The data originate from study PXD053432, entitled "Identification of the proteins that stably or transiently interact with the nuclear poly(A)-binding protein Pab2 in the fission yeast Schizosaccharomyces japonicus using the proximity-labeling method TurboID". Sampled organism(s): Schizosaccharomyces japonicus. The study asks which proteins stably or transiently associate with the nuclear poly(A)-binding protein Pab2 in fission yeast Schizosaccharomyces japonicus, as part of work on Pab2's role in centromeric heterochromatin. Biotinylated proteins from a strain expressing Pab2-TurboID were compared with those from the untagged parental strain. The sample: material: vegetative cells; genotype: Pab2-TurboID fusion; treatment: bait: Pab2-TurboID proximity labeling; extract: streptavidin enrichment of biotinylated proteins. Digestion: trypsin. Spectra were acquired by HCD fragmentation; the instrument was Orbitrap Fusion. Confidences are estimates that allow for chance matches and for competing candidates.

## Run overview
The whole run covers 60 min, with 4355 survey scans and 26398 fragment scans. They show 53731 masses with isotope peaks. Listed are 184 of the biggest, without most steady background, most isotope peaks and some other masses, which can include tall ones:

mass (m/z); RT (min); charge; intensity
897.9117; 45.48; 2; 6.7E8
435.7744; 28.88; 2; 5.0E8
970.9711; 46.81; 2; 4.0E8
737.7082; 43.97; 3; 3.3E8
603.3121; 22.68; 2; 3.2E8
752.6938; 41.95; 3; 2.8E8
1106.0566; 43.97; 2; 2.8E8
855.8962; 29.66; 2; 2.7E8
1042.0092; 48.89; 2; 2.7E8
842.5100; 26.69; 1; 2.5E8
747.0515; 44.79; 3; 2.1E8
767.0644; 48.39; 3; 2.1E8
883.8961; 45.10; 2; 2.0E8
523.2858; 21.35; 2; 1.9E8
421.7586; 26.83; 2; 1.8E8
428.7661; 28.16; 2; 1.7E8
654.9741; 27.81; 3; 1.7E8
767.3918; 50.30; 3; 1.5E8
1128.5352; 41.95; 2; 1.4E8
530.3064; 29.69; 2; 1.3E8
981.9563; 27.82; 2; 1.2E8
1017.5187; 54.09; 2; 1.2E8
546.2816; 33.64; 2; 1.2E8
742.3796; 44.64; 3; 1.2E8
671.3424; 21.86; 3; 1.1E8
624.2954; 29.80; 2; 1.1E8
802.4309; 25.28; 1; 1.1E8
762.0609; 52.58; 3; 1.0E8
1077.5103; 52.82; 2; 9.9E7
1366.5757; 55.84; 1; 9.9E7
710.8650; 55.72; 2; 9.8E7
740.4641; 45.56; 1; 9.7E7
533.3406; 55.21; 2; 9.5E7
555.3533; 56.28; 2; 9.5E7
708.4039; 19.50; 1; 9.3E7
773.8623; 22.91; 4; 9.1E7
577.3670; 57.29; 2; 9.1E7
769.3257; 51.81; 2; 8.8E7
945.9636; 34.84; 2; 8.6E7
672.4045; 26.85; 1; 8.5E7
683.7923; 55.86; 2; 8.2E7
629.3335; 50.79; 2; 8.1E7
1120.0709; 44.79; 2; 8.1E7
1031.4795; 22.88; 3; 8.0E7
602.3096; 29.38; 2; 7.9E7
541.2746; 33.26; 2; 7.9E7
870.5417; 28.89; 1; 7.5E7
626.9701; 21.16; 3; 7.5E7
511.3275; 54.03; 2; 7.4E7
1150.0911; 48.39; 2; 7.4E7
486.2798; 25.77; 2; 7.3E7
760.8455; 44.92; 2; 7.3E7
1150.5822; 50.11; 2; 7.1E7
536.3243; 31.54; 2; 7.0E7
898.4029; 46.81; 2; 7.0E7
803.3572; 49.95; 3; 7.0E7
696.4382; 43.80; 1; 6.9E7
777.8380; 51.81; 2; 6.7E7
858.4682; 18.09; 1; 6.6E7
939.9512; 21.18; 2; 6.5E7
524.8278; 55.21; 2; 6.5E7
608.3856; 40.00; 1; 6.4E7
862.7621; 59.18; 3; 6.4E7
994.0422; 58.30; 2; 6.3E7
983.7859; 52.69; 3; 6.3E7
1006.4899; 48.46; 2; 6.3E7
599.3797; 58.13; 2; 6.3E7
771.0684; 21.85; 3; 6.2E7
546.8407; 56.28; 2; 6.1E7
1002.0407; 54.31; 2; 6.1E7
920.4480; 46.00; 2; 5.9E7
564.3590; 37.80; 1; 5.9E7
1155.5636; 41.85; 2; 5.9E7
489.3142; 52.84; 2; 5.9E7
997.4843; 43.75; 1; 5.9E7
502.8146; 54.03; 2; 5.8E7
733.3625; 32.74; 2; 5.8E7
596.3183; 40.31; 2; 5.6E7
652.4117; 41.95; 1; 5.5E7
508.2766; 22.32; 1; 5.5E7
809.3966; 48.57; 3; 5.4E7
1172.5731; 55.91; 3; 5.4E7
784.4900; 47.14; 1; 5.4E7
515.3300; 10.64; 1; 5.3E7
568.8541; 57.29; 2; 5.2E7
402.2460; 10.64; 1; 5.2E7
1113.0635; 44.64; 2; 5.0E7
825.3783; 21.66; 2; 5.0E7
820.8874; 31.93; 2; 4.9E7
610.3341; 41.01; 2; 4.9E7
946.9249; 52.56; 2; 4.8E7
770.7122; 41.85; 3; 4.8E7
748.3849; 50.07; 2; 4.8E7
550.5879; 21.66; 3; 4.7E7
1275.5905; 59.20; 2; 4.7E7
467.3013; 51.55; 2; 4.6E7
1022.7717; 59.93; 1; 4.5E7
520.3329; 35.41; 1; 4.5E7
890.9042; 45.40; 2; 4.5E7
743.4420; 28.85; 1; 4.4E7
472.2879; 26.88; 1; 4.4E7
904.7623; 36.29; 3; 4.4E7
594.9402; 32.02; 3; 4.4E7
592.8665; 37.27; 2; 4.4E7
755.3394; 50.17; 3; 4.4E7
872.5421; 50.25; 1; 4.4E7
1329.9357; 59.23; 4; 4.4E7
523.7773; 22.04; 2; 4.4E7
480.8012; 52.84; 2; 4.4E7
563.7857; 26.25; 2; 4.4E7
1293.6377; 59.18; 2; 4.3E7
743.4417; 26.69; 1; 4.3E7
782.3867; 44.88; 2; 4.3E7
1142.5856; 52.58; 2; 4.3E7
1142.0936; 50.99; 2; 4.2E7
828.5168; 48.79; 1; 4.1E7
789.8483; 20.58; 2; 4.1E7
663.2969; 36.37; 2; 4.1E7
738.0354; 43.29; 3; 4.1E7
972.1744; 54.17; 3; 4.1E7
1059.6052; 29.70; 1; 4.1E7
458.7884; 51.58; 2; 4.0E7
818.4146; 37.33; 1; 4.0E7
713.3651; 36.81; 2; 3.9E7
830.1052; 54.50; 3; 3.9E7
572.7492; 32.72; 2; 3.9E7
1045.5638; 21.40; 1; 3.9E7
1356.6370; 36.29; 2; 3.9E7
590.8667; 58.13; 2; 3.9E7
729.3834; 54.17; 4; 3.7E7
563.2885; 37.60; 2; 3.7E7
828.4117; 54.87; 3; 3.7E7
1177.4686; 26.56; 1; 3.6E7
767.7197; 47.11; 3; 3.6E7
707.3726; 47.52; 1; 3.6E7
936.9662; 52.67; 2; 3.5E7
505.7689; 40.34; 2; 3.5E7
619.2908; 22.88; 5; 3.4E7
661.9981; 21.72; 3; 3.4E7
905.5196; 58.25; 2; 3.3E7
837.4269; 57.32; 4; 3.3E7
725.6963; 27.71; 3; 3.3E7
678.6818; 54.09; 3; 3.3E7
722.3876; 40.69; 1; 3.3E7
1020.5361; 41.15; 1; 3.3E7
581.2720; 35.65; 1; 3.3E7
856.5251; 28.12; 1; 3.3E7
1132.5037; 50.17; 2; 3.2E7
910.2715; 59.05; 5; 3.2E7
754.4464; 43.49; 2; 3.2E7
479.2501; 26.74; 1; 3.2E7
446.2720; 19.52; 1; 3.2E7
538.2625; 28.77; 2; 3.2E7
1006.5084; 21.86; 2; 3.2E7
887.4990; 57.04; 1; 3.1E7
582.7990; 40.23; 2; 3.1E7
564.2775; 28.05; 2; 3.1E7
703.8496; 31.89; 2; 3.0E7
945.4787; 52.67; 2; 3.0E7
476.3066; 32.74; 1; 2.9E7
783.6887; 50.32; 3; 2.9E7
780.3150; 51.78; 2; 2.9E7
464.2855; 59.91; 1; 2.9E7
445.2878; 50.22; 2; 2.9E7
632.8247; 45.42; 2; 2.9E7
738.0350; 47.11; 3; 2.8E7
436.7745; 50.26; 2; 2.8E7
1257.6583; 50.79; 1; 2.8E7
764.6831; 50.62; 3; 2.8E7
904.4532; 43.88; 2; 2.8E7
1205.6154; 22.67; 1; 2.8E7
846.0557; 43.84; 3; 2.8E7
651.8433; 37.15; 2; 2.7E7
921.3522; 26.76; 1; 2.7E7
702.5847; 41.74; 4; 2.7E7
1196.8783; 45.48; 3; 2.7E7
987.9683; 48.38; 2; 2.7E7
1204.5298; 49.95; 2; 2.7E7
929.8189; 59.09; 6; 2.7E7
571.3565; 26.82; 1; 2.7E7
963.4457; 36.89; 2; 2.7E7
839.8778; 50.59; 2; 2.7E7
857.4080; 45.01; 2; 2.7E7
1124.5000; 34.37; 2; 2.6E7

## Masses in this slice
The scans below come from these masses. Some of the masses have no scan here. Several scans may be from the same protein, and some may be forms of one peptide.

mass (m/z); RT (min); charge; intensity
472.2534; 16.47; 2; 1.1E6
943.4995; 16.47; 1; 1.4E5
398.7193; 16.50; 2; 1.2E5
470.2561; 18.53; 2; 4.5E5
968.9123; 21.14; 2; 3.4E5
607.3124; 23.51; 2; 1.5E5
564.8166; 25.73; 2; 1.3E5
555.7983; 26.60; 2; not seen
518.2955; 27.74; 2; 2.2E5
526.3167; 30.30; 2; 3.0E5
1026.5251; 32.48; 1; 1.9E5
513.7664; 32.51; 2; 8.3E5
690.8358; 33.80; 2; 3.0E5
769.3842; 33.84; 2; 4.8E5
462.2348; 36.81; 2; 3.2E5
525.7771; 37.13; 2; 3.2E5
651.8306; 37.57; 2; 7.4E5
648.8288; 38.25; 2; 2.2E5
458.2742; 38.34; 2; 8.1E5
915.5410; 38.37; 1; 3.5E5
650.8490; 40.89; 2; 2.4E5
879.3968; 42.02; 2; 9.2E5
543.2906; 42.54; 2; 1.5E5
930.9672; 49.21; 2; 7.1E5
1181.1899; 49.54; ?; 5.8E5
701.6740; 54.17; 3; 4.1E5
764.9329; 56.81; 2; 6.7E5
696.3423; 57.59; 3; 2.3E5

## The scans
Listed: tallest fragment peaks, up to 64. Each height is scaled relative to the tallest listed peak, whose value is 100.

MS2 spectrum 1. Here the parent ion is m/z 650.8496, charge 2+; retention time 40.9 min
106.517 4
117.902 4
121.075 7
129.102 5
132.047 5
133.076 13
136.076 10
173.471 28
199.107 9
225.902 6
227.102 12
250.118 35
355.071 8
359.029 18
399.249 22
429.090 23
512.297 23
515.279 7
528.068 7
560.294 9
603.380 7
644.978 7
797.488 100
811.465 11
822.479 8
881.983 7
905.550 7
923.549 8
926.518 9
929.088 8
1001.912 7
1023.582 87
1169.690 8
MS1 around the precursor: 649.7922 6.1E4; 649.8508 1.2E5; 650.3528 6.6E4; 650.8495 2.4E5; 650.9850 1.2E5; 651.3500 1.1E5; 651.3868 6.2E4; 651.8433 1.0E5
Annotation:
mz,ion
797.488,y(7)
399.249,y(7)++
926.518,y(8)
1023.582,y(9)
512.297,y(9)++
250.118,a(2)
199.107,internal-PE-CO
227.102,internal-PE
136.076,immonium Y
Top hit: NYPEPGLIIER - 65%

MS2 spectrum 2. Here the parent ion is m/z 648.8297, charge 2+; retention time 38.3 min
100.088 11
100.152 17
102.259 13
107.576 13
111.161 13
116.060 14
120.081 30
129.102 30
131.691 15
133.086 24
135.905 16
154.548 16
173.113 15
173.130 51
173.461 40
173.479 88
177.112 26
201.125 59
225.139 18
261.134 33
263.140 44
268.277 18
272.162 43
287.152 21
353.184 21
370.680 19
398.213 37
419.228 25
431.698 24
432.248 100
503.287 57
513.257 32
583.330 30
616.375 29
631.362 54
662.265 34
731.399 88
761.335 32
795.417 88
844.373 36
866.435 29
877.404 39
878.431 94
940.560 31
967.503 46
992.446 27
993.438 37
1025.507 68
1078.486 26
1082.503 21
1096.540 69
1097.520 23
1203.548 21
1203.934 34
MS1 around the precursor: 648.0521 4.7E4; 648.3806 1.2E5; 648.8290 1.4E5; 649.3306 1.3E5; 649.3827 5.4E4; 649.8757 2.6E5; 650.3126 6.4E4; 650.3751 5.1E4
Annotation:
mz,ion
432.248,y(4)
503.287,y(5)
616.375,y(6)
731.399,y(7)
878.431,y(8)
1025.507,y(9)
513.257,y(9)++
1096.540,y(10)
201.125,b(2)
272.162,b(3)
419.228,b(4)
129.102,y(1)-H2O
173.130,a(2)
120.081,immonium F
Top hit: SLAFM(+15.99)DIAPTSK - 99%

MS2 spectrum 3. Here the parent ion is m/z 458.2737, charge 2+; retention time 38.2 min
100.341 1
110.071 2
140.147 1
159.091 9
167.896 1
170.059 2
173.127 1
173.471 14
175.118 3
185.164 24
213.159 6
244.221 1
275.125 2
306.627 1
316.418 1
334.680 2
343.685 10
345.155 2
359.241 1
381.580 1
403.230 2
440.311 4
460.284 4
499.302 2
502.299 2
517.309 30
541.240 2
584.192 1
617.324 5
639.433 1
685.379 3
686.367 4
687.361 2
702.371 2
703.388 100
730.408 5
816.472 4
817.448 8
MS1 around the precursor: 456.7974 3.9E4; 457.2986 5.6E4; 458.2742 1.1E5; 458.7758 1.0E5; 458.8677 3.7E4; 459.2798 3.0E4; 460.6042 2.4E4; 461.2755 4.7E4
Annotation:
mz,ion
175.118,y(1)
359.241,y(3)
460.284,y(4)
517.309,y(5)
703.388,y(6)
816.472,y(7)
213.159,b(2)
499.302,y(5)-H2O
685.379,y(6)-H2O
686.367,y(6)-NH3
343.685,y(6)-NH3++
185.164,a(2)
345.155,internal-WGT
159.091,immonium W
Top hit: VIWGTIAR - 99%

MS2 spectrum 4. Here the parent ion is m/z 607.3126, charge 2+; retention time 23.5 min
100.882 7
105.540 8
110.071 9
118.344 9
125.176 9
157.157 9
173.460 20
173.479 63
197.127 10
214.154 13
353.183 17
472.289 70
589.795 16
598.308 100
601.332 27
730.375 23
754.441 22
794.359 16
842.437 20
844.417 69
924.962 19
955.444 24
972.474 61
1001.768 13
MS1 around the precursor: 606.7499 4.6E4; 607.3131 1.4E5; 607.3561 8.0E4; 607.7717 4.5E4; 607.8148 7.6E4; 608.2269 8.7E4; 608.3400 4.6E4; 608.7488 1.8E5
Annotation:
mz,ion
472.289,y(4)
601.332,y(5)
730.375,y(6)
844.417,y(7)
972.474,y(8)
955.444,y(8)-NH3
353.183,b(3)-NH3
214.154,a(2)
598.308,parent-H2O++
Top hit: QLQNEEPSLR - 99%

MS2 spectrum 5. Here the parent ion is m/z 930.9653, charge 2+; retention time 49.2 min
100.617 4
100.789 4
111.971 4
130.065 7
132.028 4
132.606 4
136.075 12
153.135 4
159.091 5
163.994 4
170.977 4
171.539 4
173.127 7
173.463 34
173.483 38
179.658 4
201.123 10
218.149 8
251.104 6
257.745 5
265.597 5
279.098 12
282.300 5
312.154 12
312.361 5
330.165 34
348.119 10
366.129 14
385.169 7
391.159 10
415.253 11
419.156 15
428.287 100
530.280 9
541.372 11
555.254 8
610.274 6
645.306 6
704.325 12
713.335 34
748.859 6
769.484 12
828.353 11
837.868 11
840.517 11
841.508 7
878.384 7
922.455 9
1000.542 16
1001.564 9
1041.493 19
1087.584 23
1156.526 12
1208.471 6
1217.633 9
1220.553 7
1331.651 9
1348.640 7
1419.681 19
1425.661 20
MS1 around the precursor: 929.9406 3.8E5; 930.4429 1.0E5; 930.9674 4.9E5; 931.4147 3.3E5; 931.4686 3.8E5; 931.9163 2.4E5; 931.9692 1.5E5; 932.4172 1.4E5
Annotation:
mz,ion
218.149,y(2)
428.287,y(4)
541.372,y(5)
769.484,y(7)
840.517,y(8)
1000.542,y(9)
1087.584,y(10)
1331.651,y(12)
330.165,b(3)
530.280,b(5)
645.306,b(6)
201.123,y(2)-NH3
312.154,b(3)-H2O
922.455,parent-NH3++
Top hit: LTDLSDESC(+57.02)ADLLPLAK - 99%

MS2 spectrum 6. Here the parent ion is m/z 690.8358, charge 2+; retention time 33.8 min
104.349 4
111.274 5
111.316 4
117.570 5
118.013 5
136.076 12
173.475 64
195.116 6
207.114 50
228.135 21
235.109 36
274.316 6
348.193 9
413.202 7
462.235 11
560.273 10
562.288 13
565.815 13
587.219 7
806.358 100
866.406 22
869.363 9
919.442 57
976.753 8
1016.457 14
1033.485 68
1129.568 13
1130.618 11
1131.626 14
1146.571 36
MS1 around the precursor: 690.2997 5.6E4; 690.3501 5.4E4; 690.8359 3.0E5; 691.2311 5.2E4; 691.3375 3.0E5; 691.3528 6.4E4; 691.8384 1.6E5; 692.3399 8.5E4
Annotation:
mz,ion
562.288,y(5)
806.358,y(7)
919.442,y(8)
1033.485,y(9)
1146.571,y(10)
235.109,b(2)
348.193,b(3)
462.235,b(4)
1016.457,y(9)-NH3
207.114,a(2)
228.135,internal-LN
136.076,immonium Y
Top hit: AYLNIDENDVSK - 90%

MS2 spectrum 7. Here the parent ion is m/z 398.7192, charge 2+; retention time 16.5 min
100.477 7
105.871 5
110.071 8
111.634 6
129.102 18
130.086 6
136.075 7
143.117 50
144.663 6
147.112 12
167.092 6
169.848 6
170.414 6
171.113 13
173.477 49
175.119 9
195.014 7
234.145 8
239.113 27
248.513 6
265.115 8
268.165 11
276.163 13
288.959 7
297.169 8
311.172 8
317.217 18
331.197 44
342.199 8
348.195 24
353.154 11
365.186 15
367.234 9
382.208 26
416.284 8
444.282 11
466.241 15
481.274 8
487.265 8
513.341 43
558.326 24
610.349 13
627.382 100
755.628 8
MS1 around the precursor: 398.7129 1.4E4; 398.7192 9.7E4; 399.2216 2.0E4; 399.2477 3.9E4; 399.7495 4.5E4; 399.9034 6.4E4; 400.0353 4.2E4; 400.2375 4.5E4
Annotation:
mz,ion
147.112,y(1)
234.145,y(2)
331.197,y(3)
444.282,y(4)
558.326,y(5)
348.195,y(6)++
239.113,b(2)
353.154,b(3)
466.241,b(4)
129.102,y(1)-H2O
130.086,y(1)-NH3
110.071,immonium H
Top hit: THNLPSK - 99%

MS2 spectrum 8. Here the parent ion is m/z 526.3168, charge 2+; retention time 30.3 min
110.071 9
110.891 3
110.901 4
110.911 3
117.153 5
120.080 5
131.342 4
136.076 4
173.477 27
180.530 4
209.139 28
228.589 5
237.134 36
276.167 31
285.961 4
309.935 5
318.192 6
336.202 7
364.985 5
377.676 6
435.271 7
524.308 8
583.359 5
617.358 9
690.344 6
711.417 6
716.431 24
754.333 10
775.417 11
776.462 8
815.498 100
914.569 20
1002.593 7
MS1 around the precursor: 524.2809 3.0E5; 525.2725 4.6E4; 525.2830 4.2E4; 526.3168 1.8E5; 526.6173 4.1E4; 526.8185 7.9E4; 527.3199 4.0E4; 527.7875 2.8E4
Annotation:
mz,ion
276.167,y(2)
617.358,y(5)
716.431,y(6)
815.498,y(7)
914.569,y(8)
237.134,b(2)
336.202,b(3)
435.271,b(4)
776.462,b(7)
318.192,b(3)-H2O
209.139,a(2)
110.071,immonium H
Top hit: HVVVLLDTR - 99%

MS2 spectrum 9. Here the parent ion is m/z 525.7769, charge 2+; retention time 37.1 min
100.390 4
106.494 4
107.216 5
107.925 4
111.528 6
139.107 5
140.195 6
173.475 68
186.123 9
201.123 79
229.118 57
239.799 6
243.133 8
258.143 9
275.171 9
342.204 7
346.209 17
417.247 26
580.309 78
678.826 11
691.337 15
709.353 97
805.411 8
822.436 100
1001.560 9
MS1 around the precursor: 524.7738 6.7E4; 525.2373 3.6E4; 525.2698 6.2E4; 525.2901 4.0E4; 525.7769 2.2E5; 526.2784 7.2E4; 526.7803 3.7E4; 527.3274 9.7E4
Annotation:
mz,ion
275.171,y(2)
346.209,y(3)
417.247,y(4)
580.309,y(5)
709.353,y(6)
822.436,y(7)
229.118,b(2)
342.204,b(3)
258.143,y(2)-NH3
691.337,y(6)-H2O
805.411,y(7)-NH3
201.123,a(2)
243.133,internal-LE
Top hit: DLLEYAAQK - 99%

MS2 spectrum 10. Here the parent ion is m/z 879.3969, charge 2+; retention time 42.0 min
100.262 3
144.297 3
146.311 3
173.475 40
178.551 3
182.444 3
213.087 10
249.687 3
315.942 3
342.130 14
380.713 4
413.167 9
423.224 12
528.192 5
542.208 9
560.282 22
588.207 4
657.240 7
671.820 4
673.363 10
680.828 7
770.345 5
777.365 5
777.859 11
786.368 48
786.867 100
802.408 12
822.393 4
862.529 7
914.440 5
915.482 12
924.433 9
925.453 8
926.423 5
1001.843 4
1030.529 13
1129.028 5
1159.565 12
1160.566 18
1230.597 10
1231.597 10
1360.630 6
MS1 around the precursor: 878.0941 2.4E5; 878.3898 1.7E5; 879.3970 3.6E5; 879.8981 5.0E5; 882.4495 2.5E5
Annotation:
mz,ion
423.224,y(3)
560.282,y(4)
673.363,y(5)
802.408,y(6)
915.482,y(7)
1030.529,y(8)
1159.565,y(9)
1230.597,y(10)
786.368,y(13)++
528.192,b(5)
671.820,y(11)-NH3++
777.365,y(13)-H2O++
777.859,y(13)-NH3++
342.130,internal-PDE
413.167,internal-APDE
542.208,internal-PDEAE
657.240,internal-PDEAED
1231.597,y(10) isotope
Top hit: DAPDEAEDLEIHFEK - 99%

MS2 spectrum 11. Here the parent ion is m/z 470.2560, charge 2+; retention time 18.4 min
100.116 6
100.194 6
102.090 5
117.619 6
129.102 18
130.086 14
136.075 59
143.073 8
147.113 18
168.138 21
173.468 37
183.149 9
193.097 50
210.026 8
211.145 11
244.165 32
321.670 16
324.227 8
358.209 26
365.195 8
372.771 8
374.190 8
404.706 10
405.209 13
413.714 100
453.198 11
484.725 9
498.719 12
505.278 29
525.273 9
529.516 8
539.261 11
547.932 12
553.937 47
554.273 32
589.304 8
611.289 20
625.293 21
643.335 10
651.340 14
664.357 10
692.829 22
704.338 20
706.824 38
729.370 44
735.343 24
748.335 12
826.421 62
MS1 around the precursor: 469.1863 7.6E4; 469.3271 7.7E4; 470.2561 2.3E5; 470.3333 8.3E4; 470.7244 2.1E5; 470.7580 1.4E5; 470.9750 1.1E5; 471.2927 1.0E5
Annotation:
mz,ion
147.113,y(1)
358.209,y(3)
505.278,y(4)
321.670,y(5)++
729.370,y(6)
826.421,y(7)
413.714,y(7)++
211.145,b(2)
129.102,y(1)-H2O
130.086,y(1)-NH3
404.706,y(7)-H2O++
183.149,a(2)
Top hit: IPSHFPNK - 95%

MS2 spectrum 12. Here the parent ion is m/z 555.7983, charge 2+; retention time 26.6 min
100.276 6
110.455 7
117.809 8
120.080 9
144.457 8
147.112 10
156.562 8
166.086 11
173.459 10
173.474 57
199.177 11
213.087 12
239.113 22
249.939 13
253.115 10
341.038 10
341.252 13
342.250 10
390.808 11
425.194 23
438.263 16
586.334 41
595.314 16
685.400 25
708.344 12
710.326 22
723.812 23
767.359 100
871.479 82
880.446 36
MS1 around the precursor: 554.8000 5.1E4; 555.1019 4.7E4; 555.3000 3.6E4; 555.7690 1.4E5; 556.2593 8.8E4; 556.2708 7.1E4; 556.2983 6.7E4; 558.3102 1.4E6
Annotation:
mz,ion
586.334,y(5)
685.400,y(6)
871.479,y(7)
239.113,b(2)
425.194,b(3)
708.344,b(6)
Top hit: THWVPSNIR with an M+1 precursor - 98%

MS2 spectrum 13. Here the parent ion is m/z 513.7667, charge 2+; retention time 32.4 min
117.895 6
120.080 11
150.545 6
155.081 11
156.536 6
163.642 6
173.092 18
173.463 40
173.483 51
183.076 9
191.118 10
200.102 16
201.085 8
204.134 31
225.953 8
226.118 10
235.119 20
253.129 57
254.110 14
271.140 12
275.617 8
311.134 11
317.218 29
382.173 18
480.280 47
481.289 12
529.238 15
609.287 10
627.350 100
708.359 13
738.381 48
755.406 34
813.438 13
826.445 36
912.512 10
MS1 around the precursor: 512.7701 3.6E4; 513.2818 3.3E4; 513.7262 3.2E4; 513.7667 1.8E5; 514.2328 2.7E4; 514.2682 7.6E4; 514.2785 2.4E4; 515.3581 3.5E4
Annotation:
mz,ion
204.134,y(2)
317.218,y(3)
480.280,y(4)
627.350,y(5)
755.406,y(6)
826.445,y(7)
201.085,b(2)
738.381,y(6)-NH3
183.076,b(2)-H2O
254.110,b(3)-H2O
382.173,b(4)-H2O
529.238,b(5)-H2O
173.092,a(2)
200.102,internal-AQ
271.140,internal-AAQ
120.080,immonium F
Top hit: EAAQFYLGK - 99%

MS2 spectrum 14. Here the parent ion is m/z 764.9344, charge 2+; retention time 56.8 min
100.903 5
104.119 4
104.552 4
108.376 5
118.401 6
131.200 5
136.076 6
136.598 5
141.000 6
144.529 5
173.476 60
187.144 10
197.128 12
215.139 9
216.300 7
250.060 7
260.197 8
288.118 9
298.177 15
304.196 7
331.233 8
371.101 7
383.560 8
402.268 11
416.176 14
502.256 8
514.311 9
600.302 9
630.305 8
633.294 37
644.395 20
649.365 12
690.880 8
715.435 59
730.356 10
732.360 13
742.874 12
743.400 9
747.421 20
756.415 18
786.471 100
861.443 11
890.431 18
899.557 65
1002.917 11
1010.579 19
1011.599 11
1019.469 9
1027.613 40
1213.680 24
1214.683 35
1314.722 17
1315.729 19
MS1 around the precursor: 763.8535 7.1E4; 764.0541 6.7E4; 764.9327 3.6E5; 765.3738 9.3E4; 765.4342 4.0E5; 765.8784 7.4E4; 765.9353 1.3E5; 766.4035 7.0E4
Annotation:
mz,ion
260.197,y(2)
331.233,y(3)
402.268,y(4)
644.395,y(6)
715.435,y(7)
786.471,y(8)
899.557,y(9)
1027.613,y(10)
514.311,y(10)++
1213.680,y(12)
1314.722,y(13)
215.139,b(2)
502.256,b(5)
630.305,b(6)
743.400,b(7)
1010.579,y(10)-NH3
197.128,b(2)-H2O
298.177,b(3)-H2O
187.144,a(2)
756.415,parent-NH3++
288.118,internal-TGE
416.176,internal-TGEQ
1214.683,y(12) isotope
1315.729,y(13) isotope
Top hit: LTTGEQLAAELAALK - 99%

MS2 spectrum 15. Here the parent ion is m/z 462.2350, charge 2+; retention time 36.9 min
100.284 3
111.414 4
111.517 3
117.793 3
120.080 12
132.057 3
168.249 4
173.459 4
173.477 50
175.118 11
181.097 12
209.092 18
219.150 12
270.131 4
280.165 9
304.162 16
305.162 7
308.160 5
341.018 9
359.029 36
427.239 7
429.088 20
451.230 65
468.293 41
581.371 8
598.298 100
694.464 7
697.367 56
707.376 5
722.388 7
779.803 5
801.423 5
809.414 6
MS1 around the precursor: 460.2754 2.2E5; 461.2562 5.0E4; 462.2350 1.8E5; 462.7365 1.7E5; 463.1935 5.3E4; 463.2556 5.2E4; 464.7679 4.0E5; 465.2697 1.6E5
Annotation:
mz,ion
175.118,y(1)
304.162,y(2)
451.230,y(3)
598.298,y(4)
697.367,y(5)
209.092,b(2)-H2O
308.160,b(3)-H2O
120.080,immonium F
Top hit: EPVFFER - 99%

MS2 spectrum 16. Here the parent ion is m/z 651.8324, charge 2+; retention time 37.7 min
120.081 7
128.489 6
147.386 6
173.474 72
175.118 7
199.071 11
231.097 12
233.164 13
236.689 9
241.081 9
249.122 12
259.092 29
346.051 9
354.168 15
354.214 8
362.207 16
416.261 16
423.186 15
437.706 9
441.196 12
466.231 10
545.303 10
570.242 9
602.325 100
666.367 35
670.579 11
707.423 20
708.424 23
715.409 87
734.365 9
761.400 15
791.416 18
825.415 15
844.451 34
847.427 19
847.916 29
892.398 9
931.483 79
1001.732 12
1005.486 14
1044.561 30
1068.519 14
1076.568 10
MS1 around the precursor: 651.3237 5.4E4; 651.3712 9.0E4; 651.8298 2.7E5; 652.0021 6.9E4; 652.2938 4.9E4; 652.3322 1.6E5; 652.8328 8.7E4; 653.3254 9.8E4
Annotation:
mz,ion
175.118,y(1)
416.261,y(3)
545.303,y(4)
602.325,y(5)
715.409,y(6)
844.451,y(7)
931.483,y(8)
1044.561,y(9)
259.092,b(2)
241.081,b(2)-H2O
354.168,b(3)-H2O
441.196,b(4)-H2O
570.242,b(5)-H2O
231.097,a(2)
Top hit: EELSELGEQIR - 99%

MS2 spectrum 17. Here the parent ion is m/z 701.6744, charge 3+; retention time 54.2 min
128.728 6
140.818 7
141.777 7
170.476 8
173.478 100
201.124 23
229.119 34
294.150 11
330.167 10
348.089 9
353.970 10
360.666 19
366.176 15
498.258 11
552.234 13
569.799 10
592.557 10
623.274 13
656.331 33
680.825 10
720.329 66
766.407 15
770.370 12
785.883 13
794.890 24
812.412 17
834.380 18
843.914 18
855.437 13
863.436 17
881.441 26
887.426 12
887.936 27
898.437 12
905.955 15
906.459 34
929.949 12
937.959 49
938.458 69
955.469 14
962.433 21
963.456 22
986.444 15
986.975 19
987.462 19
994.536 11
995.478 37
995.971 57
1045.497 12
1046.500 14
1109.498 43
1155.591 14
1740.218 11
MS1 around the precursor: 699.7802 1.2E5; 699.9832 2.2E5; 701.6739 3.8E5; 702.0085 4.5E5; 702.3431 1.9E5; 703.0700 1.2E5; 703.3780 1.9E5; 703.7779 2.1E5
Annotation:
mz,ion
294.150,y(2)
552.234,y(4)
623.274,y(5)
720.329,y(6)
360.666,y(6)++
834.380,y(7)
962.433,y(9)
1109.498,y(10)
843.914,y(15)++
887.426,y(16)++
937.959,y(17)++
995.478,y(18)++
229.119,b(2)
330.167,b(3)
881.441,b(8)
994.536,b(9)
656.331,y(6)-CH4SO
770.370,y(7)-CH4SO
898.437,y(9)-CH4SO
1045.497,y(10)-CH4SO
785.883,y(14)-NH3++
855.437,y(16)-CH4SO++
905.955,y(17)-CH4SO++
986.444,y(18)-H2O++
986.975,y(18)-NH3++
498.258,b(5)-H2O
863.436,b(8)-H2O
201.124,a(2)
366.176,internal-LDH
938.458,y(17)++ isotope
995.971,y(18)++ isotope
1046.500,y(10)-CH4SO isotope
Top hit: IDTSVLDHIFGANPAEEM(+15.99)K - 99%

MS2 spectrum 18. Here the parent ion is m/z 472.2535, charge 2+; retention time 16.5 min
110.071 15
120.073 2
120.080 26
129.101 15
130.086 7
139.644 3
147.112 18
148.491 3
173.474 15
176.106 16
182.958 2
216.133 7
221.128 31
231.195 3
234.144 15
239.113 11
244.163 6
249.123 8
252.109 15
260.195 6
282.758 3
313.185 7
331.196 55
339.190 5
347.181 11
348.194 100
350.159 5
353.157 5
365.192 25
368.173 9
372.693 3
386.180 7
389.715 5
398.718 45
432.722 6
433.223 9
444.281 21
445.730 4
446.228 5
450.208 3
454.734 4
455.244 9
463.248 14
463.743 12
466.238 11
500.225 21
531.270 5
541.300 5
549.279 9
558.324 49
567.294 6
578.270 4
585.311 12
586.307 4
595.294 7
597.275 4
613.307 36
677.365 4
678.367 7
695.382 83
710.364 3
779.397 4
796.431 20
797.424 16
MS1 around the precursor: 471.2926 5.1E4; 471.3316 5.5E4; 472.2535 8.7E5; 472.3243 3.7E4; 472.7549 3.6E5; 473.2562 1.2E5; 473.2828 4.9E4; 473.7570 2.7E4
Relative to scan 7, this peptide measures about 147.07 Da heavier. Shared peaks include that scan's y(1), y(2), y(3), y(4), y(5) and y(6)++. Moved by the same mass: scan 7's b(2) to 386.180 (b(3) here), b(3) to 500.225 (b(4) here), b(4) to 613.307 (b(5) here).
Annotation:
mz,ion
147.112,y(1)
234.144,y(2)
331.196,y(3)
444.281,y(4)
558.324,y(5)
695.382,y(6)
348.194,y(6)++
796.431,y(7)
398.718,y(7)++
249.123,b(2)
386.180,b(3)
500.225,b(4)
613.307,b(5)
710.364,b(6)
129.101,y(1)-H2O
130.086,y(1)-NH3
216.133,y(2)-H2O
313.185,y(3)-H2O
541.300,y(5)-NH3
677.365,y(6)-H2O
339.190,y(6)-H2O++
389.715,y(7)-H2O++
368.173,b(3)-H2O
595.294,b(5)-H2O
221.128,a(2)
585.311,a(5)
463.248,parent-H2O++
463.743,parent-NH3++
239.113,internal-TH
252.109,internal-HN
353.157,internal-THN
365.192,internal-HNL
466.238,internal-THNL
110.071,immonium H
120.080,immonium F
Top hit: FTHNLPSK - 99%

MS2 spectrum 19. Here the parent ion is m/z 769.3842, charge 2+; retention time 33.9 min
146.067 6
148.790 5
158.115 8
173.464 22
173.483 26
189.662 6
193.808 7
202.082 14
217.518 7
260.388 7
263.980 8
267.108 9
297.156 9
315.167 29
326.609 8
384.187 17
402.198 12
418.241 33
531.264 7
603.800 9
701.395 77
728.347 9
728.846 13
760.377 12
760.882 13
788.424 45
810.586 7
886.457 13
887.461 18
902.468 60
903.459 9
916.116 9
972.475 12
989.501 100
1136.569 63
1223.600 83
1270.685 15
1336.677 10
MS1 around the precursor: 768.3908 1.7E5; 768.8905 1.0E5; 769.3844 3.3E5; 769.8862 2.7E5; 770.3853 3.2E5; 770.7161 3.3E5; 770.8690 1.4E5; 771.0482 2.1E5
Annotation:
mz,ion
418.241,y(4)
701.395,y(7)
788.424,y(8)
902.468,y(9)
989.501,y(10)
1136.569,y(11)
1223.600,y(12)
1336.677,y(13)
202.082,b(2)
315.167,b(3)
402.198,b(4)
972.475,y(10)-NH3
297.156,b(3)-H2O
384.187,b(4)-H2O
760.377,parent-H2O++
760.882,parent-H2O++ isotope
Top hit: NSLSFSNSPSVGVSR - 99%

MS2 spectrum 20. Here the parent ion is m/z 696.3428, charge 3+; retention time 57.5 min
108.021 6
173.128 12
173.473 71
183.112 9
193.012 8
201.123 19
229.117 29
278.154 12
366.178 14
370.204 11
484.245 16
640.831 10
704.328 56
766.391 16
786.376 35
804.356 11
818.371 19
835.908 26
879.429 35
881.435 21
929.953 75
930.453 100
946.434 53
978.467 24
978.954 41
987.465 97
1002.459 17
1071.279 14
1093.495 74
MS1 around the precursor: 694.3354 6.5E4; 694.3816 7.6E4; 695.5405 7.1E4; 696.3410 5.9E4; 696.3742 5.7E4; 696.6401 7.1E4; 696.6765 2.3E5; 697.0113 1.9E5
Against scan 17, the neutral mass is about 15.99 Da lighter. The peaks in common include scan 17's b(2) and b(8). Shifted by that mass: scan 17's y(2) to 278.154, y(6) to 704.328, y(7) to 818.371, y(9) to 946.434, y(10) to 1093.495.
Annotation:
mz,ion
278.154,y(2)
704.328,y(6)
818.371,y(7)
946.434,y(9)
1093.495,y(10)
786.376,y(14)++
835.908,y(15)++
879.429,y(16)++
929.953,y(17)++
987.465,y(18)++
229.117,b(2)
881.435,b(8)
978.467,y(18)-H2O++
978.954,y(18)-NH3++
201.123,a(2)
366.178,internal-LDH
930.453,y(17)++ isotope
Top hit: IDTSVLDHIFGANPAEEMK - 99%

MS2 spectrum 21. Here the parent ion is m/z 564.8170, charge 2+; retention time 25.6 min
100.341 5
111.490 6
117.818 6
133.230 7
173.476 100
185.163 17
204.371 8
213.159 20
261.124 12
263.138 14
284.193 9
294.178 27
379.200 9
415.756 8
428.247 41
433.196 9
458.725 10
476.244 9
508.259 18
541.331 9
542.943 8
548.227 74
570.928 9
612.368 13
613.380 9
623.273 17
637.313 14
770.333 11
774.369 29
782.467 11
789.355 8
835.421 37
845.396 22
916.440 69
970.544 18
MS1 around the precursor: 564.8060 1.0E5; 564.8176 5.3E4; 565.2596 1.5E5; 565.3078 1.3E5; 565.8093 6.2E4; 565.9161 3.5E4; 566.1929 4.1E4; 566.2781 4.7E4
Annotation:
mz,ion
428.247,y(4)
541.331,y(5)
612.368,y(6)
782.467,y(8)
970.544,y(10)
Top hit: SASTGIALPPSK - 90%
Likely interfering peptide: IVAAHVEDFK (2+), giving b(2) 213.159, b(3) 284.193, y(2) 294.178, y(5) 637.313, y(6) 774.369, b(8) 835.421, y(8) 916.440

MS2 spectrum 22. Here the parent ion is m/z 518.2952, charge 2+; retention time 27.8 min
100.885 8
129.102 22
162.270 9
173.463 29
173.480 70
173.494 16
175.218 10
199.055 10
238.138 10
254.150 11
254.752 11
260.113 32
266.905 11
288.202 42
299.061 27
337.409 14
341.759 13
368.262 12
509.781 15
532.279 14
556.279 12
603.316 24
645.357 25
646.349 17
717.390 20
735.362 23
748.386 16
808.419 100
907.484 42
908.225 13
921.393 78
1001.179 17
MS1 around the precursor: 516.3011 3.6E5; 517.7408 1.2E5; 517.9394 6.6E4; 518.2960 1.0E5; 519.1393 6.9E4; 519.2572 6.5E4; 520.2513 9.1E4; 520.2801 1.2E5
Annotation:
mz,ion
288.202,y(2)
645.357,y(5)
808.419,y(6)
907.484,y(7)
748.386,b(6)
509.781,parent-NH3++
Top hit: KVYIEDLR - 99%

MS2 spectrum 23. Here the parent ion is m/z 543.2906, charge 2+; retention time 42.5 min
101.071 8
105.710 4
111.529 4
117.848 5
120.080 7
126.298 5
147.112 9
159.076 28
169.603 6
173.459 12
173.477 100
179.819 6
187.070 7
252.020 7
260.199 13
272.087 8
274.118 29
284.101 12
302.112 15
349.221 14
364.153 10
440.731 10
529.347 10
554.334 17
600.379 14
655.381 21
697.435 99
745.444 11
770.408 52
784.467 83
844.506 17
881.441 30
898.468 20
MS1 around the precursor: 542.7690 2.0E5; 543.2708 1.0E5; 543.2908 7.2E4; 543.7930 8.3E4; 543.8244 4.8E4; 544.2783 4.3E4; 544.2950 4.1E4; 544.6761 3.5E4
Annotation:
mz,ion
529.347,y(4)
600.379,y(5)
697.435,y(6)
349.221,y(6)++
784.467,y(7)
302.112,b(2)
284.101,b(2)-H2O
274.118,a(2)
101.071,immonium Q
Top hit: DWSPALQIR - 90%
Likely interfering peptide: DAQDTFFLK (2+), giving y(1) 147.112, b(2) 187.070, y(4) 554.334, y(5) 655.381, y(6) 770.408, y(7) 898.468

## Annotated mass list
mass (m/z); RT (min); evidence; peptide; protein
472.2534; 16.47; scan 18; FTHNLPSK; rpl35Ab
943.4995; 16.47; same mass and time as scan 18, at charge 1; FTHNLPSK; rpl35Ab
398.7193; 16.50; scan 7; THNLPSK; rpl35Ab
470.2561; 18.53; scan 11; IPSHFPNK; sts5
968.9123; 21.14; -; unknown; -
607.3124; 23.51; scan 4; QLQNEEPSLR; fes1
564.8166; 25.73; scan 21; SASTGIALPPSK; sts5
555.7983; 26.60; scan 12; THWVPSNIR with an M+1 precursor; irs1
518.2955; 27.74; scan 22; KVYIEDLR; arg12
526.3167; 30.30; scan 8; HVVVLLDTR; irs1
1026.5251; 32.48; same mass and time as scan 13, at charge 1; EAAQFYLGK; rpl35Ab
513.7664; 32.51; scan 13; EAAQFYLGK; rpl35Ab
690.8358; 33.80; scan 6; AYLNIDENDVSK; irs1
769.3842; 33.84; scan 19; NSLSFSNSPSVGVSR; sts5
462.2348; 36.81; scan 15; EPVFFER; arg12
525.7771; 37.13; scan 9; DLLEYAAQK; arg12
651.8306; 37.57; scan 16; EELSELGEQIR; hnt1
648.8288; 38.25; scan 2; SLAFM(+15.99)DIAPTSK; hnt1
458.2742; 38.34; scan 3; VIWGTIAR; rpl35Ab
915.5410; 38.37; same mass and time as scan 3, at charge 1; VIWGTIAR; rpl35Ab
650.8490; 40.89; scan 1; NYPEPGLIIER (uncertain); irs1, if the peptide is right
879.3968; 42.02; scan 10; DAPDEAEDLEIHFEK; arg12
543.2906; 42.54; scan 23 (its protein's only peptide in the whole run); DWSPALQIR; ubc13 (rests on one peptide)
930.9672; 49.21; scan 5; LTDLSDESC(+57.02)ADLLPLAK; hnt1
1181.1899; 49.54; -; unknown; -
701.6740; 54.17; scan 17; IDTSVLDHIFGANPAEEM(+15.99)K; fes1
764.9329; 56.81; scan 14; LTTGEQLAAELAALK; fes1
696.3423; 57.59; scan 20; IDTSVLDHIFGANPAEEMK; fes1

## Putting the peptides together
- Scans 2, 5 and 16: 3 peptides of Adenosine 5'-monophosphoramidase (hnt1, B6K043). These scans cover residues 24-35, 49-65 and 119-129 of its 133 residues.
- Scans 3, 7, 13 and 18: 4 peptides of 60S ribosomal protein L35a (rpl35Ab, B6K6S6). These scans cover residues 40-48, 67-74 and 86-93 of its 108 residues.
- Scans 4, 14, 17 and 20: 3 peptides of Hsp70-like protein (fes1, B6JY95). These scans cover residues 35-53, 101-110 and 261-275 of its 298 residues.
- Scans 6, 8 and 12: 3 peptides of Isoleucine--tRNA ligase, cytoplasmic (irs1, B6K4I4). These scans cover residues 429-437, 782-793 and 960-968 of its 1063 residues. Scan 1 may belong here too.
- Scans 9, 10, 15 and 22: 4 peptides of Argininosuccinate synthase (arg12, B6K771). These scans cover residues 60-67, 149-155, 161-169 and 217-231 of its 411 residues.
- Scans 11, 19 and 21: 3 peptides of RNB-like protein (sts5, B6JYZ9). These scans cover residues 36-43, 112-123 and 214-228 of its 1106 residues.